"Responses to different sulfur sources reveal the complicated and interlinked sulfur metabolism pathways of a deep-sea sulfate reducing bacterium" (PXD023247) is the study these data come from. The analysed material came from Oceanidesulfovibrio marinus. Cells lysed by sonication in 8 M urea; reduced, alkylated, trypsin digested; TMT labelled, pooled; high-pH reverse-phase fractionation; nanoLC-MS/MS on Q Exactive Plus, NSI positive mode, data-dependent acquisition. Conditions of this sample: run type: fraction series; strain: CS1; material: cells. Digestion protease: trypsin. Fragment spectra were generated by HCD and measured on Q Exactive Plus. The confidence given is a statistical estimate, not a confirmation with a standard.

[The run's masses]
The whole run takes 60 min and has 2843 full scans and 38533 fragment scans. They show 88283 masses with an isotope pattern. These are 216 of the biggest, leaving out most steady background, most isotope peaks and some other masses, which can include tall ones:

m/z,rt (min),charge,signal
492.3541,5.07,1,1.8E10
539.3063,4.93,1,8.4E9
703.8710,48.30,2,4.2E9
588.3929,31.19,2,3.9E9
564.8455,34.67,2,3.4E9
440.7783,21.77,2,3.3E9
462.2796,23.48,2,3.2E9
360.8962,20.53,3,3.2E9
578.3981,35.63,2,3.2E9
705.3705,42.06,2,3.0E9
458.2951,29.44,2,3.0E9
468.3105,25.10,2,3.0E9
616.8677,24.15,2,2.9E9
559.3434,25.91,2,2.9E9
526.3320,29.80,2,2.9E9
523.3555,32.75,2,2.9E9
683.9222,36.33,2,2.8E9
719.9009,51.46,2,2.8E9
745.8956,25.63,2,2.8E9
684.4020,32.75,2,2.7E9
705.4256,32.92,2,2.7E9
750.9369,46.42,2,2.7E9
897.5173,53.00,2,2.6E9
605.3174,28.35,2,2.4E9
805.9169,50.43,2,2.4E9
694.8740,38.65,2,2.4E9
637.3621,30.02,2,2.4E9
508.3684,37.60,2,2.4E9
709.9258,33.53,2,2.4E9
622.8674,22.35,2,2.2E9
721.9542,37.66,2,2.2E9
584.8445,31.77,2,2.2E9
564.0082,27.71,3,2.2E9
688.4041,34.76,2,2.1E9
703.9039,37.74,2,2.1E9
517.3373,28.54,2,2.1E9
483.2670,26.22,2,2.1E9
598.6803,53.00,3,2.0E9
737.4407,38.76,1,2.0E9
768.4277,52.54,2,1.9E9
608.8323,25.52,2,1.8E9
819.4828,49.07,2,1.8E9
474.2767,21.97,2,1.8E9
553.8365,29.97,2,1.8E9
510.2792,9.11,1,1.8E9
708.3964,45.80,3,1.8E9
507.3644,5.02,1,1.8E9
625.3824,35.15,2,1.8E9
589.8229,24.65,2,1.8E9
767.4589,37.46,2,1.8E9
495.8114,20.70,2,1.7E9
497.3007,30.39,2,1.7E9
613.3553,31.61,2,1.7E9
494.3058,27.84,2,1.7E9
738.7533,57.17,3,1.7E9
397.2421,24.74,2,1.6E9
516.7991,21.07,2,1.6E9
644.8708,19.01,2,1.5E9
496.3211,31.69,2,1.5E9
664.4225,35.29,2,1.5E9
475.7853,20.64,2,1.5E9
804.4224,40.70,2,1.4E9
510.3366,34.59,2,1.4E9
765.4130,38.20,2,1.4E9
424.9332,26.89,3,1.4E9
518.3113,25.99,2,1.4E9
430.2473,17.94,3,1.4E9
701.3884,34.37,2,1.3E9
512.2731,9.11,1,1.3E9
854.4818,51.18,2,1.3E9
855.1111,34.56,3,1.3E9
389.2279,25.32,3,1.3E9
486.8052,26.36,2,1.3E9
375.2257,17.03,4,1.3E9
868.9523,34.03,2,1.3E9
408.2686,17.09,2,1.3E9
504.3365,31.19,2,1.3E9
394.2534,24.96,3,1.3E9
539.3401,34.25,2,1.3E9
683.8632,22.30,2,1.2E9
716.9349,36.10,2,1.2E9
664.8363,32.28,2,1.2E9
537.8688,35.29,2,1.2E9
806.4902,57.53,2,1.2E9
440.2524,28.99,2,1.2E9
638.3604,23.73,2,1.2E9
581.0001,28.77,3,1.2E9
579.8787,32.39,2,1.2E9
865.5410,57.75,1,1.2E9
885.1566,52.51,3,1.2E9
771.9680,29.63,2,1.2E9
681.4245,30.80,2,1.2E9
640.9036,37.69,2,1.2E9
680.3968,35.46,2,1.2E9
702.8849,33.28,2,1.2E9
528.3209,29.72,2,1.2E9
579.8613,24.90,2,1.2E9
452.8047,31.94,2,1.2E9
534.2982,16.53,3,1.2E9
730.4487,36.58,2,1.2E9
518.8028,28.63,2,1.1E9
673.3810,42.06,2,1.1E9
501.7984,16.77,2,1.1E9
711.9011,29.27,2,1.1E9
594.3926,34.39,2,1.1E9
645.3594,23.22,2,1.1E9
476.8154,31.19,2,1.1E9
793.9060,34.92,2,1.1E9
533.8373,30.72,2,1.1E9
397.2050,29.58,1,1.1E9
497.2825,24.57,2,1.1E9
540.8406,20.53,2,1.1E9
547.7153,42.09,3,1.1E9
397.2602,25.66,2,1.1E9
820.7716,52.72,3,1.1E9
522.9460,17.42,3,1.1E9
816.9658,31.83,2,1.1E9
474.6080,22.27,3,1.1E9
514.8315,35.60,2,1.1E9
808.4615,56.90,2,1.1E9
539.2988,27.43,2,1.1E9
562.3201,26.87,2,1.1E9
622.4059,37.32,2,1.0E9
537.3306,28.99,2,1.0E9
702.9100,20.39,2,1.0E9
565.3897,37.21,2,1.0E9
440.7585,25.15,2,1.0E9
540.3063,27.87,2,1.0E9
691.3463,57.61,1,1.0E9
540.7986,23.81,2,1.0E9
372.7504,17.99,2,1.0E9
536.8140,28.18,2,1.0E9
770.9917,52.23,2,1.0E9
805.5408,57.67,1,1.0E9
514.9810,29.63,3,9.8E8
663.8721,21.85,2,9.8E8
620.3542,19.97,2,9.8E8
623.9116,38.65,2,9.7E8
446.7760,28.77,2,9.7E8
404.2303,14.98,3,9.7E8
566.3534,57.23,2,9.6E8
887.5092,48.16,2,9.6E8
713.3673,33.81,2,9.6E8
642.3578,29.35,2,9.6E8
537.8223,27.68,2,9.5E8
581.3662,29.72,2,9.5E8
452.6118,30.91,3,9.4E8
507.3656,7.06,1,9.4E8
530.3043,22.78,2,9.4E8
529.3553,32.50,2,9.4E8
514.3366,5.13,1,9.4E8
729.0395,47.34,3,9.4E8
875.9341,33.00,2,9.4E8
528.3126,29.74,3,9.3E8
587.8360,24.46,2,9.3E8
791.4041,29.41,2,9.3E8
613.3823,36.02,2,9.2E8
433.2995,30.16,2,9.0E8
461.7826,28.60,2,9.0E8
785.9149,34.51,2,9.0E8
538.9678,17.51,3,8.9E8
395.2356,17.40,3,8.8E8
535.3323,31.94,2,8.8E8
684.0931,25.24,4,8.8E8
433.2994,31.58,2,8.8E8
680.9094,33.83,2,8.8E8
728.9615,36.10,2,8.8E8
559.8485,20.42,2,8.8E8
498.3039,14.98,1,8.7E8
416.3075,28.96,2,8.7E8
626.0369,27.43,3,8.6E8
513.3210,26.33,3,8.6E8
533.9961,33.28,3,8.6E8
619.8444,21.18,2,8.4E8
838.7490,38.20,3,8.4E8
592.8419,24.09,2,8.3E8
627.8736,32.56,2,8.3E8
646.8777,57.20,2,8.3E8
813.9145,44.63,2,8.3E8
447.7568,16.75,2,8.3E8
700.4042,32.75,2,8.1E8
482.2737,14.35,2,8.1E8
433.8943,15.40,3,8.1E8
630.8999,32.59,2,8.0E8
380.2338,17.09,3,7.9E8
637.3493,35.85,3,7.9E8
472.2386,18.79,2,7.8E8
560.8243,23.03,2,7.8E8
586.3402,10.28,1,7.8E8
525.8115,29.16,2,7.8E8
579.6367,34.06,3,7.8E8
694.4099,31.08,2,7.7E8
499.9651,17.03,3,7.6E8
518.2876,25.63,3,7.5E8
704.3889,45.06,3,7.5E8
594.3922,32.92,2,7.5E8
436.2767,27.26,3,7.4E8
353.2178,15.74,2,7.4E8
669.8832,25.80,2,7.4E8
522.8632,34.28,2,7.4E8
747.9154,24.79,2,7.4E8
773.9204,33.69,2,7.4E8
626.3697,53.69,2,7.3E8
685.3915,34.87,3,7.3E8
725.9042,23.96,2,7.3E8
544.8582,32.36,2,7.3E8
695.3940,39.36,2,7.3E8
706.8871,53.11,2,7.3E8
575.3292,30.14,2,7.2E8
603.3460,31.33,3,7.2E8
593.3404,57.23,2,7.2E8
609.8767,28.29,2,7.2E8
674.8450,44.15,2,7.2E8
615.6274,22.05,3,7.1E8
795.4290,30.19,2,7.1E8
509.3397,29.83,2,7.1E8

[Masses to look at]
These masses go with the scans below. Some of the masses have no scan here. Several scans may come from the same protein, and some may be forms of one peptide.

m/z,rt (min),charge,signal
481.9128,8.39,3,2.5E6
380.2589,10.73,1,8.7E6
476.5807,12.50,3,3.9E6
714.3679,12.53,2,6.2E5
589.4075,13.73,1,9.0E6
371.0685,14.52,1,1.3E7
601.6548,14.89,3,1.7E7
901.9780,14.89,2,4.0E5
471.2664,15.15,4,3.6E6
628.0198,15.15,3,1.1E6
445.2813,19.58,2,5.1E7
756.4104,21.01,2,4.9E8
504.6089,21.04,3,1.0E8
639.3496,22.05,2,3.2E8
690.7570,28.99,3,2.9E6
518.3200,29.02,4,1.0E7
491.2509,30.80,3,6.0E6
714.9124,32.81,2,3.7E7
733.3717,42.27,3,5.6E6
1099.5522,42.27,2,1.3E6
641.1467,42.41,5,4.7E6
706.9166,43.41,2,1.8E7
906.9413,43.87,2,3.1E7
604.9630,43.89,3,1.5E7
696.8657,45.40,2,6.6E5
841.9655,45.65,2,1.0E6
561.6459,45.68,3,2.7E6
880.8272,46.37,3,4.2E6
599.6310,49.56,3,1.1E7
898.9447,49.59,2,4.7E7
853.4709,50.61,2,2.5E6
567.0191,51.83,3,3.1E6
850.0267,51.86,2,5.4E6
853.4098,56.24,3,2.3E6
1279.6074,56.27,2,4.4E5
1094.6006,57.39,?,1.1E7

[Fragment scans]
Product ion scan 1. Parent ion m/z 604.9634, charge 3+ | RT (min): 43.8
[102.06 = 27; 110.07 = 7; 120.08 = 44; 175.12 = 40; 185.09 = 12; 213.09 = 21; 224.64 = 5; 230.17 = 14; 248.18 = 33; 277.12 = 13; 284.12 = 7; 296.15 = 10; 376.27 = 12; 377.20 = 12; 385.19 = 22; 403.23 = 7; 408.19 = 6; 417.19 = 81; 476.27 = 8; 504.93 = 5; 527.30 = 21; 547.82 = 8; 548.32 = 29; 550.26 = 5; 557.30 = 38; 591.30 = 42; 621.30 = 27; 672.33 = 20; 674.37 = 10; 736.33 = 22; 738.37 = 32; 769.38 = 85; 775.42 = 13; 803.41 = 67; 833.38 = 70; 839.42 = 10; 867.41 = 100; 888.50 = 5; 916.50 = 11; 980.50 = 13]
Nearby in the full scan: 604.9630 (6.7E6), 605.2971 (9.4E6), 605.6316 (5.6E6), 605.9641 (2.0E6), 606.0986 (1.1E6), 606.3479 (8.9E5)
Call: (tmt)-M(ox)VDFEIPDAM(ox)LDR [99%]
Source protein: Trigger factor (tig, A0A6P1ZGE1)
Peak assignments: immonium E 102.06; immonium F 120.08; y1 175.12; internal PD-28 185.09; internal PD 213.09; tag ion 230.17; internal FE 277.12; internal PDA 284.12; b1 377.20; y7-64^2 385.19; y3 403.23; y7-18^2 408.19; y7^2 417.19; b2 476.27; b3-64 527.30; y4 550.26; y5-64 557.30; b3 591.30; y5 621.30; y6-64 672.33; b4-64 674.37; y6 736.33; b4 738.37; y7-64 769.38; b5-64 803.41; y7 833.38; a5 839.42; b5 867.41; b6-64 916.50; b6 980.50

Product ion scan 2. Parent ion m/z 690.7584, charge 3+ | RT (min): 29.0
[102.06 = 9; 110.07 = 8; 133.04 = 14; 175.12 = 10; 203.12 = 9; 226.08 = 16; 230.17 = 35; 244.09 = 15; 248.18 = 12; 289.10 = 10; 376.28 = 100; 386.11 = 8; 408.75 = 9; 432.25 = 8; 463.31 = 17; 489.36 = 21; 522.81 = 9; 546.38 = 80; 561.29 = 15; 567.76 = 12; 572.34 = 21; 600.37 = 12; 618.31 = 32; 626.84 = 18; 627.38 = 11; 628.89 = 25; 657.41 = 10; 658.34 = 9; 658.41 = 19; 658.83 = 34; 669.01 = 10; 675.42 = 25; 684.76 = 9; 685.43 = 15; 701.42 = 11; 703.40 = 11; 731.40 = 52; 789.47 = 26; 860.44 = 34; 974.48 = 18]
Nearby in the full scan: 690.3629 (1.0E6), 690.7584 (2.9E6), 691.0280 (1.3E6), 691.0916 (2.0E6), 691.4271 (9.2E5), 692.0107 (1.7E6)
Call: (tmt)-NK(tmt)DEVVLLTHSK(tmt) [99%]
Source protein: TrkA family potassium uptake protein (E8L03_18615, A0ABX6NMF7)
Peak assignments: immonium E 102.06; immonium H 110.07; tag ion 230.17; y1 376.28; b3^2 408.75; y2 463.31; b5^2 522.81; b6^2 572.34; y3 600.37; b7^2 628.89; precursor-18^3 684.76; b8^2 685.43; y4 701.42

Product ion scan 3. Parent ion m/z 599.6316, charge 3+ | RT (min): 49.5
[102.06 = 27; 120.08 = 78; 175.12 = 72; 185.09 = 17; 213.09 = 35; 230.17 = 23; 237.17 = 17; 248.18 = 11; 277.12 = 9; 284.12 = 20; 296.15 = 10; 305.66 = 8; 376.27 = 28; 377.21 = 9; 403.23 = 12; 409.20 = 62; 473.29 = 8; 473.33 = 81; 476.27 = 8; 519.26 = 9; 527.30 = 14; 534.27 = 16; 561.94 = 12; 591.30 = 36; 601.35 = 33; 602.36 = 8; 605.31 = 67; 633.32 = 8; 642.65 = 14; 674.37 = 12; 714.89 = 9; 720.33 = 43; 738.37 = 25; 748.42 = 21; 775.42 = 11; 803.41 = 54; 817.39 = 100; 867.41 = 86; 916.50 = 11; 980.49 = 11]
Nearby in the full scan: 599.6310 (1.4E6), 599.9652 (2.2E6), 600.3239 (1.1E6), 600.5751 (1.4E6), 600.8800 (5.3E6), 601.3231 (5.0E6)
Relative to scan 1, this peptide measures about 16.00 Da lighter. The peaks in common include that scan's b1, b2, b3, b4, b5, b6, y1 and y3. Shifted by that mass, divided by the ion's charge: that scan's y4 to 534.27, y5 to 605.31, y6 to 720.33, y7 to 817.39, y7^2 to 409.20.
Call: (tmt)-M(ox)VDFEIPDAMLDR [99%]
Source protein: Trigger factor (tig, A0A6P1ZGE1)
Peak assignments: immonium E 102.06; immonium F 120.08; y1 175.12; internal PD-28 185.09; internal PD 213.09; tag ion 230.17; internal FE 277.12; internal PDA 284.12; b1 377.21; y3 403.23; y7^2 409.20; b2 476.27; b3-64 527.30; y4 534.27; b3 591.30; y5 605.31; b4-64 674.37; y6 720.33; b4 738.37; b5-64 803.41; y7 817.39; b5 867.41; b6-64 916.50; b6 980.49

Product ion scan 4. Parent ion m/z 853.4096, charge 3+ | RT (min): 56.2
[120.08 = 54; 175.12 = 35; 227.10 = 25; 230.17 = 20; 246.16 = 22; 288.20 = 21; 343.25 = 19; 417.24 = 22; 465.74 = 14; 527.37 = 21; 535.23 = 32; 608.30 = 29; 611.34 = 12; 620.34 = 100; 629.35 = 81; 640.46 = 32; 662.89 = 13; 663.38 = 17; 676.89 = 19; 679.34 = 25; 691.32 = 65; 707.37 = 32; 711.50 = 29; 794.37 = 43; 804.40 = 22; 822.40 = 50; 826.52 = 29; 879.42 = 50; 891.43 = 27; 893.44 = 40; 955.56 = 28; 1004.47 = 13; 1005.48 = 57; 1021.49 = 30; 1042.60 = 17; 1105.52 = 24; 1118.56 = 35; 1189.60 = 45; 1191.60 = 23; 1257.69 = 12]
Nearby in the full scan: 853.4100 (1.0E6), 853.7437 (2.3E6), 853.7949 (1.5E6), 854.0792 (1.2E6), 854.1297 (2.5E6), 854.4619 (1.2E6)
Call: (tmt)-FAC(cam)VDGPEFDGLQVDFDELR [99%]
Source protein: Sulfide/dihydroorotate dehydrogenase-like FAD/NAD-binding protein (DQK91_19930, A0A6P1ZEJ7)
Peak assignments: immonium F 120.08; y1 175.12; tag ion 230.17; y2 288.20; y3 417.24; b3 608.30; y5 679.34; b4 707.37; y6 794.37; b5 822.40; b6 879.42; y7 893.44; y8-17 1004.47; y8 1021.49; b8 1105.52; y10 1191.60
Apparently also in the isolation window: (tmt)-LALLADESNTLALNSLGVC(cam)EAR (3+, m/z 853.80): y2 246.16; b3 527.37; y4 535.23; b4 640.46; y6 691.32; b5 711.50; y7 804.40; b6 826.52; y8 891.43; b7 955.56; y9 1005.48; b8 1042.60; y10 1118.56; y11 1189.60; b10 1257.69

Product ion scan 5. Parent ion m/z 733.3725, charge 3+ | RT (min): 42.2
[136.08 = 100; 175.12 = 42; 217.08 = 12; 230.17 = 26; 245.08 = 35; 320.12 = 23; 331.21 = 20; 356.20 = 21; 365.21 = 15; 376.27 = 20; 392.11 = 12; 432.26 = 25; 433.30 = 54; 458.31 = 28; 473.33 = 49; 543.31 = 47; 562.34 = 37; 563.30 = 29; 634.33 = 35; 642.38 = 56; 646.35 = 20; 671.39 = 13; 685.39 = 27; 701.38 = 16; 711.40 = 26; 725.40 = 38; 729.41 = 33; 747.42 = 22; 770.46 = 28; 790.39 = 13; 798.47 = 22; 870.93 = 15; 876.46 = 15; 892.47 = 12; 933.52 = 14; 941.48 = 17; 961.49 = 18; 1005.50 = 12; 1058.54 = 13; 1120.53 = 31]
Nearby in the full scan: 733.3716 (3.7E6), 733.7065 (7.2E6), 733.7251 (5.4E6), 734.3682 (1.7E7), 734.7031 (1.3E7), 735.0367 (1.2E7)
Call: (tmt)-GGAGAVSYSVDEELAMTGVR [99%]
Source protein: M23 family metallopeptidase (E8L03_04505, A0ABX6NDC0)
Peak assignments: immonium Y 136.08; y1 175.12; internal DE-28 217.08; tag ion 230.17; internal DE 245.08; y3 331.21; y7-18^2 365.21; y4 432.26; b5 543.31; y5 563.30; y6 634.33; b6 642.38; b7-18 711.40; b7 729.41; y7 747.42; y8 876.46; b8 892.47; b9-18 961.49; y9 1005.50; y10 1120.53
Apparently also in the isolation window: (tmt)-AMGPVIDEM(ox)ASEYEGK(tmt) (3+, m/z 734.37): y1 376.27; y2 433.30; y3 562.34; b5 685.39; y4 725.40; b6 798.47; y6 941.48

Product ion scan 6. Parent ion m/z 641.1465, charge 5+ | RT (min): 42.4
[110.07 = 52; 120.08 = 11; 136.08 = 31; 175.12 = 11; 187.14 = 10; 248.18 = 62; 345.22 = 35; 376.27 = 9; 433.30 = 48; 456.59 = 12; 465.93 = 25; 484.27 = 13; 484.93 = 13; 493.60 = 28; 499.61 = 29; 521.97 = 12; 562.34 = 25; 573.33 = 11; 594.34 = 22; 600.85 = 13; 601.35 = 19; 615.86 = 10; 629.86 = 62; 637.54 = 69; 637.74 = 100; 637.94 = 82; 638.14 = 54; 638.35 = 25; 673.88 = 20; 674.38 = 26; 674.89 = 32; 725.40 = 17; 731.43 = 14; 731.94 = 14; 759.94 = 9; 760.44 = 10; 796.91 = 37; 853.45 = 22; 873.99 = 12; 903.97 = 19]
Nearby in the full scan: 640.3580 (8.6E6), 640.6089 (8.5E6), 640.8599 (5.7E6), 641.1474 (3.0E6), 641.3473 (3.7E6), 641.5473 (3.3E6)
Call: no confident match

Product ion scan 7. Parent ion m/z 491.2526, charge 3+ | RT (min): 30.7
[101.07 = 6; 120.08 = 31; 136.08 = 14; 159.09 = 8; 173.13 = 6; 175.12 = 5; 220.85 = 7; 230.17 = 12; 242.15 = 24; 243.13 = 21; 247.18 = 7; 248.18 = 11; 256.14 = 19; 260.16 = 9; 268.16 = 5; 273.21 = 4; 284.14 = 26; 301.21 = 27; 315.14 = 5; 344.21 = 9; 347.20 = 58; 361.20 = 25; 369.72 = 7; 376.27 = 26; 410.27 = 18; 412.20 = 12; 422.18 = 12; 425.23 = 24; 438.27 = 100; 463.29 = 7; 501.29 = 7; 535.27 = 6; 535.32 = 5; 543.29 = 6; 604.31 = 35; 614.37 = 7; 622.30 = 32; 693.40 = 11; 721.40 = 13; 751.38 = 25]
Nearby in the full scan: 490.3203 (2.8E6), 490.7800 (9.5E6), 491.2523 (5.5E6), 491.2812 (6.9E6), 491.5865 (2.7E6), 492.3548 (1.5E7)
Call: (tmt)-TSADFVSLC(cam)SR [99%]
Source protein: Tyrosine--tRNA ligase (tyrS, A0A6P1ZFN9)
Peak assignments: immonium F 120.08; y1 175.12; tag ion 230.17; y3 422.18; y4 535.27; b4 604.31; y5 622.30; b5 751.38

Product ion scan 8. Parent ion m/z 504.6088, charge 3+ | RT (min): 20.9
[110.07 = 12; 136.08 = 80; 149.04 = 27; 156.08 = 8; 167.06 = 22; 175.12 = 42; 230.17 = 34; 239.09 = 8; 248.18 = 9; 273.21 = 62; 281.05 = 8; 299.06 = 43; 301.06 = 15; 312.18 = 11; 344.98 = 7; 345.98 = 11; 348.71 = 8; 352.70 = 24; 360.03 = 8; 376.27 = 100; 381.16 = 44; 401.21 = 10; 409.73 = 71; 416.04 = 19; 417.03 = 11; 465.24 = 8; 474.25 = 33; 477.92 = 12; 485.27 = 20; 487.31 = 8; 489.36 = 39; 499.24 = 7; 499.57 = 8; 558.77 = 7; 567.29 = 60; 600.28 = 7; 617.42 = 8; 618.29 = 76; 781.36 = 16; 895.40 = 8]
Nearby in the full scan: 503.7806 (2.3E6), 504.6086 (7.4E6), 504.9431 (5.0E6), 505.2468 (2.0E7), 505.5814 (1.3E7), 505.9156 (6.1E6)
Call: (tmt)-SGEDYNQLK(tmt) [99%]
Source protein: Trigger factor (tig, A0A6P1ZGE1)
Peak assignments: immonium Y 136.08; tag ion 230.17; y1 376.27; y2 489.36; b4-18 600.28; y3 617.42; b4 618.29; b5 781.36; b6 895.40

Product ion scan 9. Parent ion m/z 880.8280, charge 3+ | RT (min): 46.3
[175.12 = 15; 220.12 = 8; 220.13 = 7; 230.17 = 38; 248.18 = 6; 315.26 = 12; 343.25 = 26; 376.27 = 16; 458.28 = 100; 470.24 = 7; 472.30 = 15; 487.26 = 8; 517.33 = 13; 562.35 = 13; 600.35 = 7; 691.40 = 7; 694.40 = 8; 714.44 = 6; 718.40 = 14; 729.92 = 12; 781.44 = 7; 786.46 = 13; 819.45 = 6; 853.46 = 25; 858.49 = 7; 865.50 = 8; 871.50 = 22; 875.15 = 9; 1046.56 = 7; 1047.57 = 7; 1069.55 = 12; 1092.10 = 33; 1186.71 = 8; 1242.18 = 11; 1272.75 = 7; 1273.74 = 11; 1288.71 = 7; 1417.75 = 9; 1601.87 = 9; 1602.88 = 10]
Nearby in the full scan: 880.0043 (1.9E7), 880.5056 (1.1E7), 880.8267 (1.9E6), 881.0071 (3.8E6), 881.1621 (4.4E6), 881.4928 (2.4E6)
Call: (tmt)-LN(deam)AFK(tmt)PQEAISYQEWK(tmt) [99%]
Source protein: Sulfide/dihydroorotate dehydrogenase-like FAD/NAD-binding protein (DQK91_19930, A0A6P1ZEJ7)
Peak assignments: tag ion 230.17; a1 315.26; b1 343.25; y1 376.27; b2 458.28; b5^2 517.33; y2 562.35; y3 691.40; b8^2 694.40; b9^2 729.92; b10^2 786.46; y4 819.45; precursor-17^3 875.15; y13-18^2 1047.57; y6 1069.55; y14^2 1092.10

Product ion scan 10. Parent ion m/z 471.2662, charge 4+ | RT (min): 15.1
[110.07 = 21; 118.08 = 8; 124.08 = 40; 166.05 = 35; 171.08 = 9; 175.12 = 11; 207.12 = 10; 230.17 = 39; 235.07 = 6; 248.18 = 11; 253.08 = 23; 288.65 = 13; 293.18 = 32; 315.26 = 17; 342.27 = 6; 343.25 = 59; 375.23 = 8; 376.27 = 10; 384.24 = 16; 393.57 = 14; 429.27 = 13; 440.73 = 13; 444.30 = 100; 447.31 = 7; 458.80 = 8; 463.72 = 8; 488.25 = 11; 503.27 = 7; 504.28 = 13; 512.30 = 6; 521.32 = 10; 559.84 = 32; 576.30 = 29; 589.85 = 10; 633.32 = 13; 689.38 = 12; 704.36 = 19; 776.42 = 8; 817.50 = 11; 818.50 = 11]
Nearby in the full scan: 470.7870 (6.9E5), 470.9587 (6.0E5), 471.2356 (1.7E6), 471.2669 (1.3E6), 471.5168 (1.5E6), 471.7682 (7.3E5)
Call: (tmt)-EEVK(tmt)PHAEELSR [99%]
Source protein: Trigger factor (tig, A0A6P1ZGE1)
Peak assignments: immonium H 110.07; y1 175.12; tag ion 230.17; y3 375.23; b6^3 393.57; b2 488.25; b9^3 503.27; y4 504.28; b5^2 521.32; b6^2 589.85; y5 633.32; y10-17^2 689.38; y6 704.36

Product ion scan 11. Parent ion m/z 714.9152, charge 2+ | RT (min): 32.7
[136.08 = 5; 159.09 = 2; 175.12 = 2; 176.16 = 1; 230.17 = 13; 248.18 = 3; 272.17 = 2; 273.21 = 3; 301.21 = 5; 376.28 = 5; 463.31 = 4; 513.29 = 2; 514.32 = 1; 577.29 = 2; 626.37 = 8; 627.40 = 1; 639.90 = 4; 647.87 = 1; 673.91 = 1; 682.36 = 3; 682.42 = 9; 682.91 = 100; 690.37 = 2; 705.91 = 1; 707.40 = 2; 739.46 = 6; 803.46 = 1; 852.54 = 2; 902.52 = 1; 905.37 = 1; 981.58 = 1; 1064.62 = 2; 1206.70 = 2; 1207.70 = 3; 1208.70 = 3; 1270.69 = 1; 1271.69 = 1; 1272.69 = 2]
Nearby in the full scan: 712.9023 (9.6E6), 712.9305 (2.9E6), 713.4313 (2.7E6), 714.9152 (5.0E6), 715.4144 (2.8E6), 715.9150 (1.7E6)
Call: (tmt)-AM(ox)ELLYSK(tmt) [99%]
Source protein: Trigger factor (tig, A0A6P1ZGE1)
Peak assignments: immonium Y 136.08; tag ion 230.17; a1 273.21; b1 301.21; y1 376.28; y2 463.31; b3-64 513.29; b3 577.29; y3 626.37; precursor-64^2 682.91; b4 690.37; precursor-18^2 705.91; y4 739.46; b5 803.46; y5 852.54; b6-64 902.52; y6 981.58; y7-64 1064.62

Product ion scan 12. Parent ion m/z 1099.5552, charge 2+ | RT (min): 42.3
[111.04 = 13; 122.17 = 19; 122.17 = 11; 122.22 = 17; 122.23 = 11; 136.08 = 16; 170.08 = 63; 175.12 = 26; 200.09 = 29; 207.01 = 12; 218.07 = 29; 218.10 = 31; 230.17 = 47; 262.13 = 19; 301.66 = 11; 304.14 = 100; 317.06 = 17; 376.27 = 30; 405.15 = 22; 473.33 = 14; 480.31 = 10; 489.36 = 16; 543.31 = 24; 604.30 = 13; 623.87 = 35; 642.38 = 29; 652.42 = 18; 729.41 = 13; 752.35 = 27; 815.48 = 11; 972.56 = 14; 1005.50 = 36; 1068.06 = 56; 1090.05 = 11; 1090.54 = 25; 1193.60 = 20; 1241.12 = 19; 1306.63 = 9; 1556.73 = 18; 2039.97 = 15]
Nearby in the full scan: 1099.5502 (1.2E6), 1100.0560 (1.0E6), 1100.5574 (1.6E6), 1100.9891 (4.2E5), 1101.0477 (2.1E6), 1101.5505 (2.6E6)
Same neutral mass as scan 5, at another charge and at about the same time. Recurring here: scan 5's b5, b6, b7, y1 and y9.
Call: (tmt)-GGAGAVSYSVDEELAMTGVR [90%]
Source protein: M23 family metallopeptidase (E8L03_04505, A0ABX6NDC0)
Peak assignments: immonium Y 136.08; y1 175.12; tag ion 230.17; b5 543.31; b6 642.38; b7 729.41; y9 1005.50; precursor-18^2 1090.54; b11 1193.60; y12 1306.63; y14 1556.73

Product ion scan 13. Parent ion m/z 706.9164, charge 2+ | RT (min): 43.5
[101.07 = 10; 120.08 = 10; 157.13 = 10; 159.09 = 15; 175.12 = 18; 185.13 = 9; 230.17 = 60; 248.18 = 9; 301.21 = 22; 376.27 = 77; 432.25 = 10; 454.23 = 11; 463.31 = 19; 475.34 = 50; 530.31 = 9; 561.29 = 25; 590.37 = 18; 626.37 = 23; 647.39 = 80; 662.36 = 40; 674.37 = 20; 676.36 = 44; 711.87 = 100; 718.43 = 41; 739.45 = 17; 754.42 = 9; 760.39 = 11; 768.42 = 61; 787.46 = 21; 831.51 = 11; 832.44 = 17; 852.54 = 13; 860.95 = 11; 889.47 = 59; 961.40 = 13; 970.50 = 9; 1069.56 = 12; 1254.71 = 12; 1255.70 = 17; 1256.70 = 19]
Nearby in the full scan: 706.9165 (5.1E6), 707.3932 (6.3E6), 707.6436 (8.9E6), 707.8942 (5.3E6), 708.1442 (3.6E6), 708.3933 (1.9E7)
Against scan 11, the neutral mass is about 16.00 Da lighter. Shared peaks include scan 11's b1, y1, y2, y3, y4 and y5. Moved by the same mass: that scan's b3 to 561.29, b4 to 674.37, b5 to 787.46.
Call: (tmt)-AMELLYSK(tmt) [99%]
Source protein: Trigger factor (tig, A0A6P1ZGE1)
Peak assignments: tag ion 230.17; b1 301.21; y1 376.27; b2 432.25; y2 463.31; b3 561.29; y3 626.37; b4 674.37; y4 739.45; b5 787.46; y5 852.54

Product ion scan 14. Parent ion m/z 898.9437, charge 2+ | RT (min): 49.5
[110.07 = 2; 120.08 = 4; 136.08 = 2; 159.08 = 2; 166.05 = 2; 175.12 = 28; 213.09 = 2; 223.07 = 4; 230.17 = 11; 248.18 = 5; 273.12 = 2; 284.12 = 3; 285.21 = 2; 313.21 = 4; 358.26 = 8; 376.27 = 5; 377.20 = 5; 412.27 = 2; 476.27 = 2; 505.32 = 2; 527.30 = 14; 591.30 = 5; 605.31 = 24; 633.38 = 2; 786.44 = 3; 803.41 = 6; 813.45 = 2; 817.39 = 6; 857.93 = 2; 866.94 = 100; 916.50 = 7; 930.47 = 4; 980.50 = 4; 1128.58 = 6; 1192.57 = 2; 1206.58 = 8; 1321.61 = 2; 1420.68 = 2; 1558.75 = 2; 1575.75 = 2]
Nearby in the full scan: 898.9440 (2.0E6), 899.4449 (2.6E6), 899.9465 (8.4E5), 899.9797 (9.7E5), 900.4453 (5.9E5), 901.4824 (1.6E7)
Same neutral mass as scan 3, at another charge and at about the same time. Recurring here: that scan's b1, b2, b3, b6, y1, y5 and y7.
Call: (tmt)-M(ox)VDFEIPDAMLDR [99%]
Source protein: Trigger factor (tig, A0A6P1ZGE1)
Peak assignments: immonium F 120.08; y1 175.12; tag ion 230.17; y2-17 273.12; internal PDA 284.12; b1 377.20; b2-64 412.27; b2 476.27; b3-64 527.30; b3 591.30; y5 605.31; b5-64 803.41; y7 817.39; precursor-64^2 866.94; b6-64 916.50; y8 930.47; b6 980.50; b8-64 1128.58; b8 1192.57; y10 1206.58; y11 1321.61; y12 1420.68; b12-64 1558.75

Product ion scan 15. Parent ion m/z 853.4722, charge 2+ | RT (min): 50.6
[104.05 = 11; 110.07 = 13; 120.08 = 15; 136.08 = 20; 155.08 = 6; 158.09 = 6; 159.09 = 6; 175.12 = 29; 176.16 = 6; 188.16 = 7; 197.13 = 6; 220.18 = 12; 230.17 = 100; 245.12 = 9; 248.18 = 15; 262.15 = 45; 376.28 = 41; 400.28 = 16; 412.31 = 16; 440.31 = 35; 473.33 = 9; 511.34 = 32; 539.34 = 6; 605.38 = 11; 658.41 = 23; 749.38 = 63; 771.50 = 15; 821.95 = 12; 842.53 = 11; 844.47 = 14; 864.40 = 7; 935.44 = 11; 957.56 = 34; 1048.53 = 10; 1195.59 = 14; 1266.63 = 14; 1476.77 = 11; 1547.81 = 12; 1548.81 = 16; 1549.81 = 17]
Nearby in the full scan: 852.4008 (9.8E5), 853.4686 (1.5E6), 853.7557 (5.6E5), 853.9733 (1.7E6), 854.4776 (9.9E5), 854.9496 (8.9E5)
Call: (tmt)-PIAFLADSGLTESR [99%]
Source protein: Tyrosine--tRNA ligase (tyrS, A0A6P1ZFN9)
Peak assignments: immonium F 120.08; y1-17 158.09; y1 175.12; tag ion 230.17; y2-17 245.12; y2 262.15; a2 412.31; b2 440.31; b3 511.34; b4 658.41; y7 749.38; b5 771.50; b6 842.53; precursor-18^2 844.47; y8 864.40; y9 935.44; b7 957.56; y10 1048.53; y11 1195.59; y12 1266.63

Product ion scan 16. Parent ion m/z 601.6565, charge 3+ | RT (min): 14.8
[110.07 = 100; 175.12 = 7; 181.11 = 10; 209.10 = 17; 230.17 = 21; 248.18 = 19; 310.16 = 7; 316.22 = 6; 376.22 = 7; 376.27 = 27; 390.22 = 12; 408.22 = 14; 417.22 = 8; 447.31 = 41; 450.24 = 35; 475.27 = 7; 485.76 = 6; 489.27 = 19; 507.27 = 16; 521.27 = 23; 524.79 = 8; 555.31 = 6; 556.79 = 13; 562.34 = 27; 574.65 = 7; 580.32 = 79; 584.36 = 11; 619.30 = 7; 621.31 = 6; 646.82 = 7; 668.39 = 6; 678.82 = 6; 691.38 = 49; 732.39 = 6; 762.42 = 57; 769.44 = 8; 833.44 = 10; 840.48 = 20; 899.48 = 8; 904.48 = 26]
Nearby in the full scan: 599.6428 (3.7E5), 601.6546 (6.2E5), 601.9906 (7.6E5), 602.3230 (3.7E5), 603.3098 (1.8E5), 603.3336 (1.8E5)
Call: (tmt)-NM(ox)QLTAHAEDAK(tmt) [99%]
Source protein: M23 family metallopeptidase (E8L03_04505, A0ABX6NDC0)
Peak assignments: immonium H 110.07; internal AH-28 181.11; internal AH 209.10; tag ion 230.17; a1 316.22; y1 376.27; y2 447.31; y6^2 450.24; y7^2 485.76; b7^2 521.27; b3-64 555.31; b8^2 556.79; y3 562.34; precursor-64^3 580.32; b3 619.30; b9^2 621.31; b4-64 668.39; b10^2 678.82; y4 691.38; b4 732.39; y5 762.42; b5-64 769.44; b5 833.44; b6-64 840.48; y6 899.48; b6 904.48

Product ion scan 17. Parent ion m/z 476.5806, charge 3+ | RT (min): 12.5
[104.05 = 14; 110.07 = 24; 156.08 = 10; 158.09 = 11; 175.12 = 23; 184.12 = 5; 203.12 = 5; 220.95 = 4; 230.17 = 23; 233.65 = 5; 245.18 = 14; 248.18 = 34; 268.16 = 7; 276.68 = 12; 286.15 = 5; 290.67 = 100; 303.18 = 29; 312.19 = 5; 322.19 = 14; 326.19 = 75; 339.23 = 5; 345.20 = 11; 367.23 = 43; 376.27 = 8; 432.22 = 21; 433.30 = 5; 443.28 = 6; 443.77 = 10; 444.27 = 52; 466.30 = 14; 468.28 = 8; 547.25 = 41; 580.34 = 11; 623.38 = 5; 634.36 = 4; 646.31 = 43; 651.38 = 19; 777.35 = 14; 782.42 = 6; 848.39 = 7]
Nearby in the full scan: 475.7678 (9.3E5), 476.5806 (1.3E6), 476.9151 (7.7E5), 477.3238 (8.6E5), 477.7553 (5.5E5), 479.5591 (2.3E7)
Call: (tmt)-HVNAMVDEQR [99%]
Source protein: Trigger factor (tig, A0A6P1ZGE1)
Peak assignments: immonium M 104.05; immonium H 110.07; y1-17 158.09; y1 175.12; b1^2 184.12; tag ion 230.17; b2^2 233.65; y2-17 286.15; b3^2 290.67; y2 303.18; b4^2 326.19; a1 339.23; b1 367.23; y3 432.22; b2 466.30; y4 547.25; b3 580.34; a4 623.38; b4-17 634.36; y5 646.31; b4 651.38; y6 777.35; b5 782.42; y7 848.39

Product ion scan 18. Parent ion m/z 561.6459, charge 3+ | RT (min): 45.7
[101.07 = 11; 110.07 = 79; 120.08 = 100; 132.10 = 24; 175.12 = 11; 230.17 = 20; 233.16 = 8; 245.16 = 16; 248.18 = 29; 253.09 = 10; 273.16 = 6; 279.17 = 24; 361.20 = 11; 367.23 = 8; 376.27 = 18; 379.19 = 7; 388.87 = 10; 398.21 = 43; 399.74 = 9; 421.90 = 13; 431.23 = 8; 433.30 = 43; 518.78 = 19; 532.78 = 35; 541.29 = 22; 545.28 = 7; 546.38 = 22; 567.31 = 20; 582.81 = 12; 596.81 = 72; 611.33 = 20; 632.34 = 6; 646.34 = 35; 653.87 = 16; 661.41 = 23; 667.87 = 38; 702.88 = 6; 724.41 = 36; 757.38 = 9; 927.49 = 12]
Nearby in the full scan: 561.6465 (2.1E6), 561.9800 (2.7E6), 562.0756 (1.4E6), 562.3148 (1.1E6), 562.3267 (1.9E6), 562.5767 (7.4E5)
Call: (tmt)-HFQDLGHQVIFL [99%]
Source protein: Tyrosine--tRNA ligase (tyrS, A0A6P1ZFN9)
Peak assignments: immonium Q 101.07; immonium H 110.07; immonium F 120.08; y1 132.10; tag ion 230.17; y2 279.17; b1 367.23; b4^2 379.19; b7^2 532.78; b8^2 596.81; b9^2 646.34; b10^2 702.88; b4 757.38; b6 927.49

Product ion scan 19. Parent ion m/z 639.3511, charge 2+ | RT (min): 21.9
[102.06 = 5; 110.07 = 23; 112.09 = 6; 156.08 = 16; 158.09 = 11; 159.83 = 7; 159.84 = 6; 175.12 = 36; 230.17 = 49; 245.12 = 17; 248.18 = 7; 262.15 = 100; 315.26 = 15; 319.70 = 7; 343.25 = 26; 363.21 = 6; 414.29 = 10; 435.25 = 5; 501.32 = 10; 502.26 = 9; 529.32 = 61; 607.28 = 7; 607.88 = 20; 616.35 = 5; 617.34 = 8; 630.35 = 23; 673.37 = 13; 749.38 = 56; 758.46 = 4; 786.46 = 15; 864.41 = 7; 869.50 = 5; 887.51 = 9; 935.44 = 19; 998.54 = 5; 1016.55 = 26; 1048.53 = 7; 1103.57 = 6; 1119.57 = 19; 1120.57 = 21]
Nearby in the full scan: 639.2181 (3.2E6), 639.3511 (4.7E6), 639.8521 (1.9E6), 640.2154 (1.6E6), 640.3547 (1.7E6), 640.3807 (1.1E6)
Relative to scan 15, the neutral mass is about 428.24 Da lighter. Recurring here: scan 15's y1, y2, y7, y8 and y9. Moved by the same mass: that scan's b5 to 343.25 (b1 here), b6 to 414.29 (b2 here), b7 to 529.32 (b3 here).
Call: (tmt)-LADSGLTESR [99%]
Source protein: Tyrosine--tRNA ligase (tyrS, A0A6P1ZFN9)
Peak assignments: immonium E 102.06; immonium R-17 112.09; y1-17 158.09; y1 175.12; tag ion 230.17; y2-17 245.12; y2 262.15; a1 315.26; b1 343.25; b2 414.29; a3 501.32; b3 529.32; b4 616.35; precursor-18^2 630.35; b5 673.37; y7 749.38; a6 758.46; b6 786.46; y8 864.41; b7-18 869.50; b7 887.51; y9 935.44; b8-18 998.54; b8 1016.55; b9 1103.57

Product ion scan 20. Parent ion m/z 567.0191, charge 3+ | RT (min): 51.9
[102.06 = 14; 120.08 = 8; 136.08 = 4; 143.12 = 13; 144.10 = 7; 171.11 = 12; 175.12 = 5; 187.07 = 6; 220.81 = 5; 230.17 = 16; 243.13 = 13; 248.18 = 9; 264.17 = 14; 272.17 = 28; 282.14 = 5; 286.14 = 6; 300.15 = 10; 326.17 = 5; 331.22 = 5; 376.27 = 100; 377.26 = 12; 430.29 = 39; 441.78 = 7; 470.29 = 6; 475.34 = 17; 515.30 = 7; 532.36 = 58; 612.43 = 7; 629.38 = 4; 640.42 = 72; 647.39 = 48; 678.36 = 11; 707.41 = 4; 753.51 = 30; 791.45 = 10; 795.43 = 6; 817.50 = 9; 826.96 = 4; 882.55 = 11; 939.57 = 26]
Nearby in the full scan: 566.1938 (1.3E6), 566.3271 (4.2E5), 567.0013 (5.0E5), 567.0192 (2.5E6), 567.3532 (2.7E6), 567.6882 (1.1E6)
Call: (tmt)-TVPILEGLDGVK(tmt) [99%]
Source protein: Tyrosine--tRNA ligase (tyrS, A0A6P1ZFN9)
Peak assignments: immonium E 102.06; internal GL-28 143.12; internal GL 171.11; internal EG 187.07; tag ion 230.17; internal LE 243.13; internal LEG-18 282.14; internal GLD 286.14; internal LEG 300.15; b1 331.22; y1 376.27; b2 430.29; y2 475.34; y3 532.36; a4 612.43; y4-18 629.38; b4 640.42; y4 647.39; b5 753.51; y6 817.50; b6 882.55; b7 939.57

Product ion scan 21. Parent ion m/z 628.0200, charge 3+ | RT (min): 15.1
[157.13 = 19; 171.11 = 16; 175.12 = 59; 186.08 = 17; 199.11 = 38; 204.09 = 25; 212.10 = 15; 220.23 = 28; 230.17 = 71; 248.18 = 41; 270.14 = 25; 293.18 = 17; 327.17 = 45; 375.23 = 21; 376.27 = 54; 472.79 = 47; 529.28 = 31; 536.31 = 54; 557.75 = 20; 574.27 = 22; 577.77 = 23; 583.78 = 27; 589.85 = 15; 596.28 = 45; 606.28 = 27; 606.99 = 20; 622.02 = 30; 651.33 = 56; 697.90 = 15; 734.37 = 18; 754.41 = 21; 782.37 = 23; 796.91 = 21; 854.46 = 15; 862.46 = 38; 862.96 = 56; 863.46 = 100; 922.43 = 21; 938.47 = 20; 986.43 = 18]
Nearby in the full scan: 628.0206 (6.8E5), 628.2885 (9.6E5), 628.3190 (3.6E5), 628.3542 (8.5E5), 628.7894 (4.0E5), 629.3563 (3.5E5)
Same neutral mass as scan 10, in a different charge state and at about the same time. The peaks in common include scan 10's b6^2, y1 and y3.
Call: (tmt)-EEVK(tmt)PHAEELSR [90%]
Source protein: Trigger factor (tig, A0A6P1ZGE1)
Peak assignments: y1 175.12; tag ion 230.17; y3 375.23; b4^2 472.79; b6^2 589.85; precursor-18^3 622.02; y10^2 697.90; b9^2 754.41; b11^2 854.46; y8 938.47

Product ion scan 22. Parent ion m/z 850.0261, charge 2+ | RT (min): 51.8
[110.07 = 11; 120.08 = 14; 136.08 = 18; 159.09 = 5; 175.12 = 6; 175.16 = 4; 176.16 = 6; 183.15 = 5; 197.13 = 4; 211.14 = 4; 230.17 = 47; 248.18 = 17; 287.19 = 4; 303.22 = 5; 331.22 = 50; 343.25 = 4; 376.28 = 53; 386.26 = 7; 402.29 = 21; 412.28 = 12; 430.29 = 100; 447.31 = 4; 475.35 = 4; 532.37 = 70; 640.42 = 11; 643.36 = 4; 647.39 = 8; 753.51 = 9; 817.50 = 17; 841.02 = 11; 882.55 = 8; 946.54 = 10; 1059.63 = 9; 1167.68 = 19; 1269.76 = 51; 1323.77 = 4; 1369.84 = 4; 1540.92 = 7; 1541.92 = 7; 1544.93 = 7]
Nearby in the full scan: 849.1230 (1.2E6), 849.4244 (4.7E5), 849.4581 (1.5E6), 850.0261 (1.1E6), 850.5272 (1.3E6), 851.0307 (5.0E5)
Same neutral mass as scan 20, at another charge and at about the same time. The peaks in common include scan 20's b4, b5, b6, y1, y2, y3, y4 and y6.
Call: (tmt)-TVPILEGLDGVK(tmt) [99%]
Source protein: Tyrosine--tRNA ligase (tyrS, A0A6P1ZFN9)
Peak assignments: internal PI-28 183.15; internal VP 197.13; internal PI 211.14; tag ion 230.17; a1 303.22; b1 331.22; y1 376.28; a2 402.29; b2-18 412.28; b2 430.29; y2 475.35; y3 532.37; b4 640.42; y4 647.39; b5 753.51; y6 817.50; precursor-18^2 841.02; b6 882.55; y7 946.54; y8 1059.63; b9 1167.68; y10 1269.76; b11 1323.77

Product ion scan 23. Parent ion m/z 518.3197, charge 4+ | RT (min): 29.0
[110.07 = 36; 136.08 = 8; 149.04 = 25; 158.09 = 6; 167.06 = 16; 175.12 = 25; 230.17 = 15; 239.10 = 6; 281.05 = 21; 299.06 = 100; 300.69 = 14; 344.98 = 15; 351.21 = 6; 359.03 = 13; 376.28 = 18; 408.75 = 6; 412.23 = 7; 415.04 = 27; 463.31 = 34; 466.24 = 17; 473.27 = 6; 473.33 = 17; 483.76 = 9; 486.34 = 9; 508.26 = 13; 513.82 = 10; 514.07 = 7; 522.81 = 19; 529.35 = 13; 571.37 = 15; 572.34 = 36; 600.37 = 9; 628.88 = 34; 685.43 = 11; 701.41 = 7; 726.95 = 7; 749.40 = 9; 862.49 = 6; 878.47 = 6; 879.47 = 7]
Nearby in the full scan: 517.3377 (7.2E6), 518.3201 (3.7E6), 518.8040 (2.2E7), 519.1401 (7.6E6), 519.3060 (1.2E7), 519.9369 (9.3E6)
The same neutral mass as scan 2, in a different charge state and at about the same time. Recurring here: scan 2's b5^2, b6^2, b7^2, b8^2, y1, y2, y3 and y4.
Call: (tmt)-NK(tmt)DEVVLLTHSK(tmt) [99%]
Source protein: TrkA family potassium uptake protein (E8L03_18615, A0ABX6NMF7)
Peak assignments: immonium H 110.07; tag ion 230.17; y3^2 300.69; y4^2 351.21; y1 376.28; b3^2 408.75; y2 463.31; b4^2 473.27; precursor-18^4 513.82; precursor-18^4+i 514.07; b5^2 522.81; b6^2 572.34; y3 600.37; b7^2 628.88; b8^2 685.43; y4 701.41; b9-18^2 726.95

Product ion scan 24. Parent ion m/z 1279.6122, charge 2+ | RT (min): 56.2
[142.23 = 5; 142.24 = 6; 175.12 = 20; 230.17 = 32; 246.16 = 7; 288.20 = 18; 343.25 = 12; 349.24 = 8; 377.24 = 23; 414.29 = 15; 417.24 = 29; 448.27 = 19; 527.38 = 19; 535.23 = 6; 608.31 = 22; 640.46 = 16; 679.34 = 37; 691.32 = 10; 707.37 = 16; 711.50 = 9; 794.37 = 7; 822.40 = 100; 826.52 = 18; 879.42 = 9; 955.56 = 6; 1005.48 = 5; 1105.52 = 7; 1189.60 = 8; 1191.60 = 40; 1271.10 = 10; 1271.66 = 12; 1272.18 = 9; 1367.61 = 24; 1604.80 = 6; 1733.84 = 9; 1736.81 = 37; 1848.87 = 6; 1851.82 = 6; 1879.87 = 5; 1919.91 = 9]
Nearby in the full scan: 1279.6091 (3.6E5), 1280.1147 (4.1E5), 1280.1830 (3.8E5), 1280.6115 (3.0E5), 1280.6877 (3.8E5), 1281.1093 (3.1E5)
The same neutral mass as scan 4, in a different charge state and at about the same time. Recurring here: that scan's b6, b8, y1, y2, y3, y5, y6 and y10.
Call: (tmt)-FAC(cam)VDGPEFDGLQVDFDELR [99%]
Source protein: Sulfide/dihydroorotate dehydrogenase-like FAD/NAD-binding protein (DQK91_19930, A0A6P1ZEJ7)
Peak assignments: y1 175.12; tag ion 230.17; y2 288.20; a1 349.24; b1 377.24; y3 417.24; b2 448.27; b3 608.31; y5 679.34; b4 707.37; y6 794.37; b5 822.40; b6 879.42; b8 1105.52; y10 1191.60; precursor-17^2 1271.10; b10 1367.61; y15 1736.81; y16 1851.82; b15 1879.87

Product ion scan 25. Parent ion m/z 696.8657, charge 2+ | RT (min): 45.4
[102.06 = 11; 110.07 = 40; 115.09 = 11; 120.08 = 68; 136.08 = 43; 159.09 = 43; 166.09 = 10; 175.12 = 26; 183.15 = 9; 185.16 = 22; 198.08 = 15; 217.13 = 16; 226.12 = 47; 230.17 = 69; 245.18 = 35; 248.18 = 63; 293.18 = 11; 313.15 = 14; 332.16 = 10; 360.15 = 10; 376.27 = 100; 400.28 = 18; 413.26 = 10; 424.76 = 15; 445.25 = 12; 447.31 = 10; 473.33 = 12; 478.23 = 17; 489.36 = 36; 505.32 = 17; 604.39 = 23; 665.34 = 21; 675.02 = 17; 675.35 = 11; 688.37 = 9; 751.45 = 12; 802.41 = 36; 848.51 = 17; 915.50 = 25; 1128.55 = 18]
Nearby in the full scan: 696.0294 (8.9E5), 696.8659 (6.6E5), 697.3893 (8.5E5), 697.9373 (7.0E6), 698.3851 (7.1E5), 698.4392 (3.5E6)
Call: (tmt)-EDTINLPQSF [55%]
Source protein: M23 family metallopeptidase (E8L03_04505, A0ABX6NDC0), if the peptide is right
Peak assignments: immonium E 102.06; immonium F 120.08; y1 166.09; tag ion 230.17; y4 478.23; b4 688.37; b5 802.41; b6 915.50

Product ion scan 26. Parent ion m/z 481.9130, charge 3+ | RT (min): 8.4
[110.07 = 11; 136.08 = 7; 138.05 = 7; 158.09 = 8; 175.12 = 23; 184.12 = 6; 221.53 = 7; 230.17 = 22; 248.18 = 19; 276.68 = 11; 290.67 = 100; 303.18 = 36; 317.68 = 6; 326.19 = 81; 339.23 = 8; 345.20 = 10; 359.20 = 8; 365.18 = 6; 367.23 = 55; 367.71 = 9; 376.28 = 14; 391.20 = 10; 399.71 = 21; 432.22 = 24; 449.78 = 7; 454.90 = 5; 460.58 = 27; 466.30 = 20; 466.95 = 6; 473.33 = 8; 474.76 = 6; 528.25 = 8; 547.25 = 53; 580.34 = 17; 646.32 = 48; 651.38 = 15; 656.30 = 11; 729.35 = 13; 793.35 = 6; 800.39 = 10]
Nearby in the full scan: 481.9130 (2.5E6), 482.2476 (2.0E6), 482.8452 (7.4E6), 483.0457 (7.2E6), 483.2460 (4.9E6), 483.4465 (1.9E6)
Against scan 17, the neutral mass is about 16.00 Da heavier. The peaks in common include that scan's b3^2, b4, b4^2, y1, y2, y3, y4 and y5. Shifted by that mass: scan 17's y6 to 793.35.
Call: (tmt)-HVNAM(ox)VDEQR [99%]
Source protein: Trigger factor (tig, A0A6P1ZGE1)
Peak assignments: immonium H 110.07; y1-17 158.09; y1 175.12; b1^2 184.12; tag ion 230.17; b3^2 290.67; y2 303.18; b4-17^2 317.68; b4^2 326.19; a1 339.23; b1 367.23; b5-17^2 391.20; b5^2 399.71; y3 432.22; precursor-64^3 460.58; b2 466.30; y4 547.25; b3 580.34; y5 646.32; b4 651.38; y6-64 729.35; y6 793.35; y7-64 800.39

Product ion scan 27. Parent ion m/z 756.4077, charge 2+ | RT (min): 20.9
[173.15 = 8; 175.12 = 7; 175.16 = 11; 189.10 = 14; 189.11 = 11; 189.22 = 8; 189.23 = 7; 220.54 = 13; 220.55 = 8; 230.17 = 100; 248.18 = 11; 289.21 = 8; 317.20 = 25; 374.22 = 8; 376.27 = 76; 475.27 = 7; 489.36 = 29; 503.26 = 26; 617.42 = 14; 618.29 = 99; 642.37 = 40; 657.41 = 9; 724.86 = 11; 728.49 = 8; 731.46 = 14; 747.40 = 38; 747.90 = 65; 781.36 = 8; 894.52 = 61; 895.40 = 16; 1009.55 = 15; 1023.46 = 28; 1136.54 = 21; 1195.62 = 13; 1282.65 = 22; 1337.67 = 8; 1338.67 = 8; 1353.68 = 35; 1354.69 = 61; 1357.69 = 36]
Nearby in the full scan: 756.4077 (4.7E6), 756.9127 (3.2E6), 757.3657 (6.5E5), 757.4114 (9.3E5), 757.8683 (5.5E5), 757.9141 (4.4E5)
Same neutral mass as scan 8, at another charge and at about the same time. Shared peaks include scan 8's b4, b5, b6, y1, y2 and y3.
Call: (tmt)-SGEDYNQLK(tmt) [99%]
Source protein: Trigger factor (tig, A0A6P1ZGE1)
Peak assignments: tag ion 230.17; a1 289.21; b1 317.20; b2 374.22; y1 376.27; a3 475.27; y2 489.36; b3 503.26; y3 617.42; b4 618.29; y4 731.46; precursor-18^2 747.40; precursor-17^2 747.90; b5 781.36; y5 894.52; b6 895.40; y6 1009.55; b7 1023.46; b8 1136.54; y8 1195.62

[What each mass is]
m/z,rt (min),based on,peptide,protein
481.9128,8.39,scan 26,(tmt)-HVNAM(ox)VDEQR,tig
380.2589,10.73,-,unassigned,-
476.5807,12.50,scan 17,(tmt)-HVNAMVDEQR,tig
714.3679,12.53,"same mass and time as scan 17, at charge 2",(tmt)-HVNAMVDEQR,tig
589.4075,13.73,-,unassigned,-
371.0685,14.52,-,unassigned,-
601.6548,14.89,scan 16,(tmt)-NM(ox)QLTAHAEDAK(tmt),M23 family metallopeptidase (A0ABX6NDC0)
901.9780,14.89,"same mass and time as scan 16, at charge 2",(tmt)-NM(ox)QLTAHAEDAK(tmt),M23 family metallopeptidase (A0ABX6NDC0)
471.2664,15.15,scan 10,(tmt)-EEVK(tmt)PHAEELSR,tig
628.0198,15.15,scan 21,(tmt)-EEVK(tmt)PHAEELSR,tig
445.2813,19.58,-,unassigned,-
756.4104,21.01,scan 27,(tmt)-SGEDYNQLK(tmt),tig
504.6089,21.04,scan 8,(tmt)-SGEDYNQLK(tmt),tig
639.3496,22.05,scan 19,(tmt)-LADSGLTESR,tyrS
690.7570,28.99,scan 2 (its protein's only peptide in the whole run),(tmt)-NK(tmt)DEVVLLTHSK(tmt),TrkA family potassium uptake protein (A0ABX6NMF7) (rests on one peptide)
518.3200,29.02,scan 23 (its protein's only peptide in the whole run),(tmt)-NK(tmt)DEVVLLTHSK(tmt),TrkA family potassium uptake protein (A0ABX6NMF7) (rests on one peptide)
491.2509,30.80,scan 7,(tmt)-TSADFVSLC(cam)SR,tyrS
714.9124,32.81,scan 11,(tmt)-AM(ox)ELLYSK(tmt),tig
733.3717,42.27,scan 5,(tmt)-GGAGAVSYSVDEELAMTGVR,M23 family metallopeptidase (A0ABX6NDC0)
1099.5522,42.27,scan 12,(tmt)-GGAGAVSYSVDEELAMTGVR,M23 family metallopeptidase (A0ABX6NDC0)
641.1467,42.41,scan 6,unassigned,-
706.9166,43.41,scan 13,(tmt)-AMELLYSK(tmt),tig
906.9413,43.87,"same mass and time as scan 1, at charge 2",(tmt)-M(ox)VDFEIPDAM(ox)LDR,tig
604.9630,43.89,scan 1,(tmt)-M(ox)VDFEIPDAM(ox)LDR,tig
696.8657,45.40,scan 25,(tmt)-EDTINLPQSF (uncertain),"M23 family metallopeptidase (A0ABX6NDC0), if the peptide is right"
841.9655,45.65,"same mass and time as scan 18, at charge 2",(tmt)-HFQDLGHQVIFL,tyrS
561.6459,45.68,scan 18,(tmt)-HFQDLGHQVIFL,tyrS
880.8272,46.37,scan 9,(tmt)-LN(deam)AFK(tmt)PQEAISYQEWK(tmt),Sulfide/dihydroorotate dehydrogenase-like FAD/NAD-binding protein (A0A6P1ZEJ7)
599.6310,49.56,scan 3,(tmt)-M(ox)VDFEIPDAMLDR,tig
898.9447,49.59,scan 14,(tmt)-M(ox)VDFEIPDAMLDR,tig
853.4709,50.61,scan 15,(tmt)-PIAFLADSGLTESR,tyrS
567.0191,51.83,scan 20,(tmt)-TVPILEGLDGVK(tmt),tyrS
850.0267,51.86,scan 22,(tmt)-TVPILEGLDGVK(tmt),tyrS
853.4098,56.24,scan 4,(tmt)-FAC(cam)VDGPEFDGLQVDFDELR,Sulfide/dihydroorotate dehydrogenase-like FAD/NAD-binding protein (A0A6P1ZEJ7)
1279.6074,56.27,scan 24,(tmt)-FAC(cam)VDGPEFDGLQVDFDELR,Sulfide/dihydroorotate dehydrogenase-like FAD/NAD-binding protein (A0A6P1ZEJ7)
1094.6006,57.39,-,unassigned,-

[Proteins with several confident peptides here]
- Scans 1, 3, 8, 10, 11, 13, 14, 17, 21, 26 and 27: 5 peptides of Trigger factor (tig, A0A6P1ZGE1). These scans cover residues 299-321, 343-354, 386-394 and 415-422 of its 451 residues.
- Scans 4, 9 and 24: 2 peptides of Sulfide/dihydroorotate dehydrogenase-like FAD/NAD-binding protein (DQK91_19930, A0A6P1ZEJ7). These scans cover residues 243-262 and 265-280 of its 285 residues.
- Scans 5, 12 and 16: 2 peptides of M23 family metallopeptidase (E8L03_04505, A0ABX6NDC0). These scans cover residues 66-77 and 171-190 of its 463 residues. Scan 25 may belong here too.
- Scans 7, 15, 18, 19, 20 and 22: 5 peptides of Tyrosine--tRNA ligase (tyrS, A0A6P1ZFN9). These scans cover residues 53-64, 123-133, 207-218 and 332-345 of its 391 residues.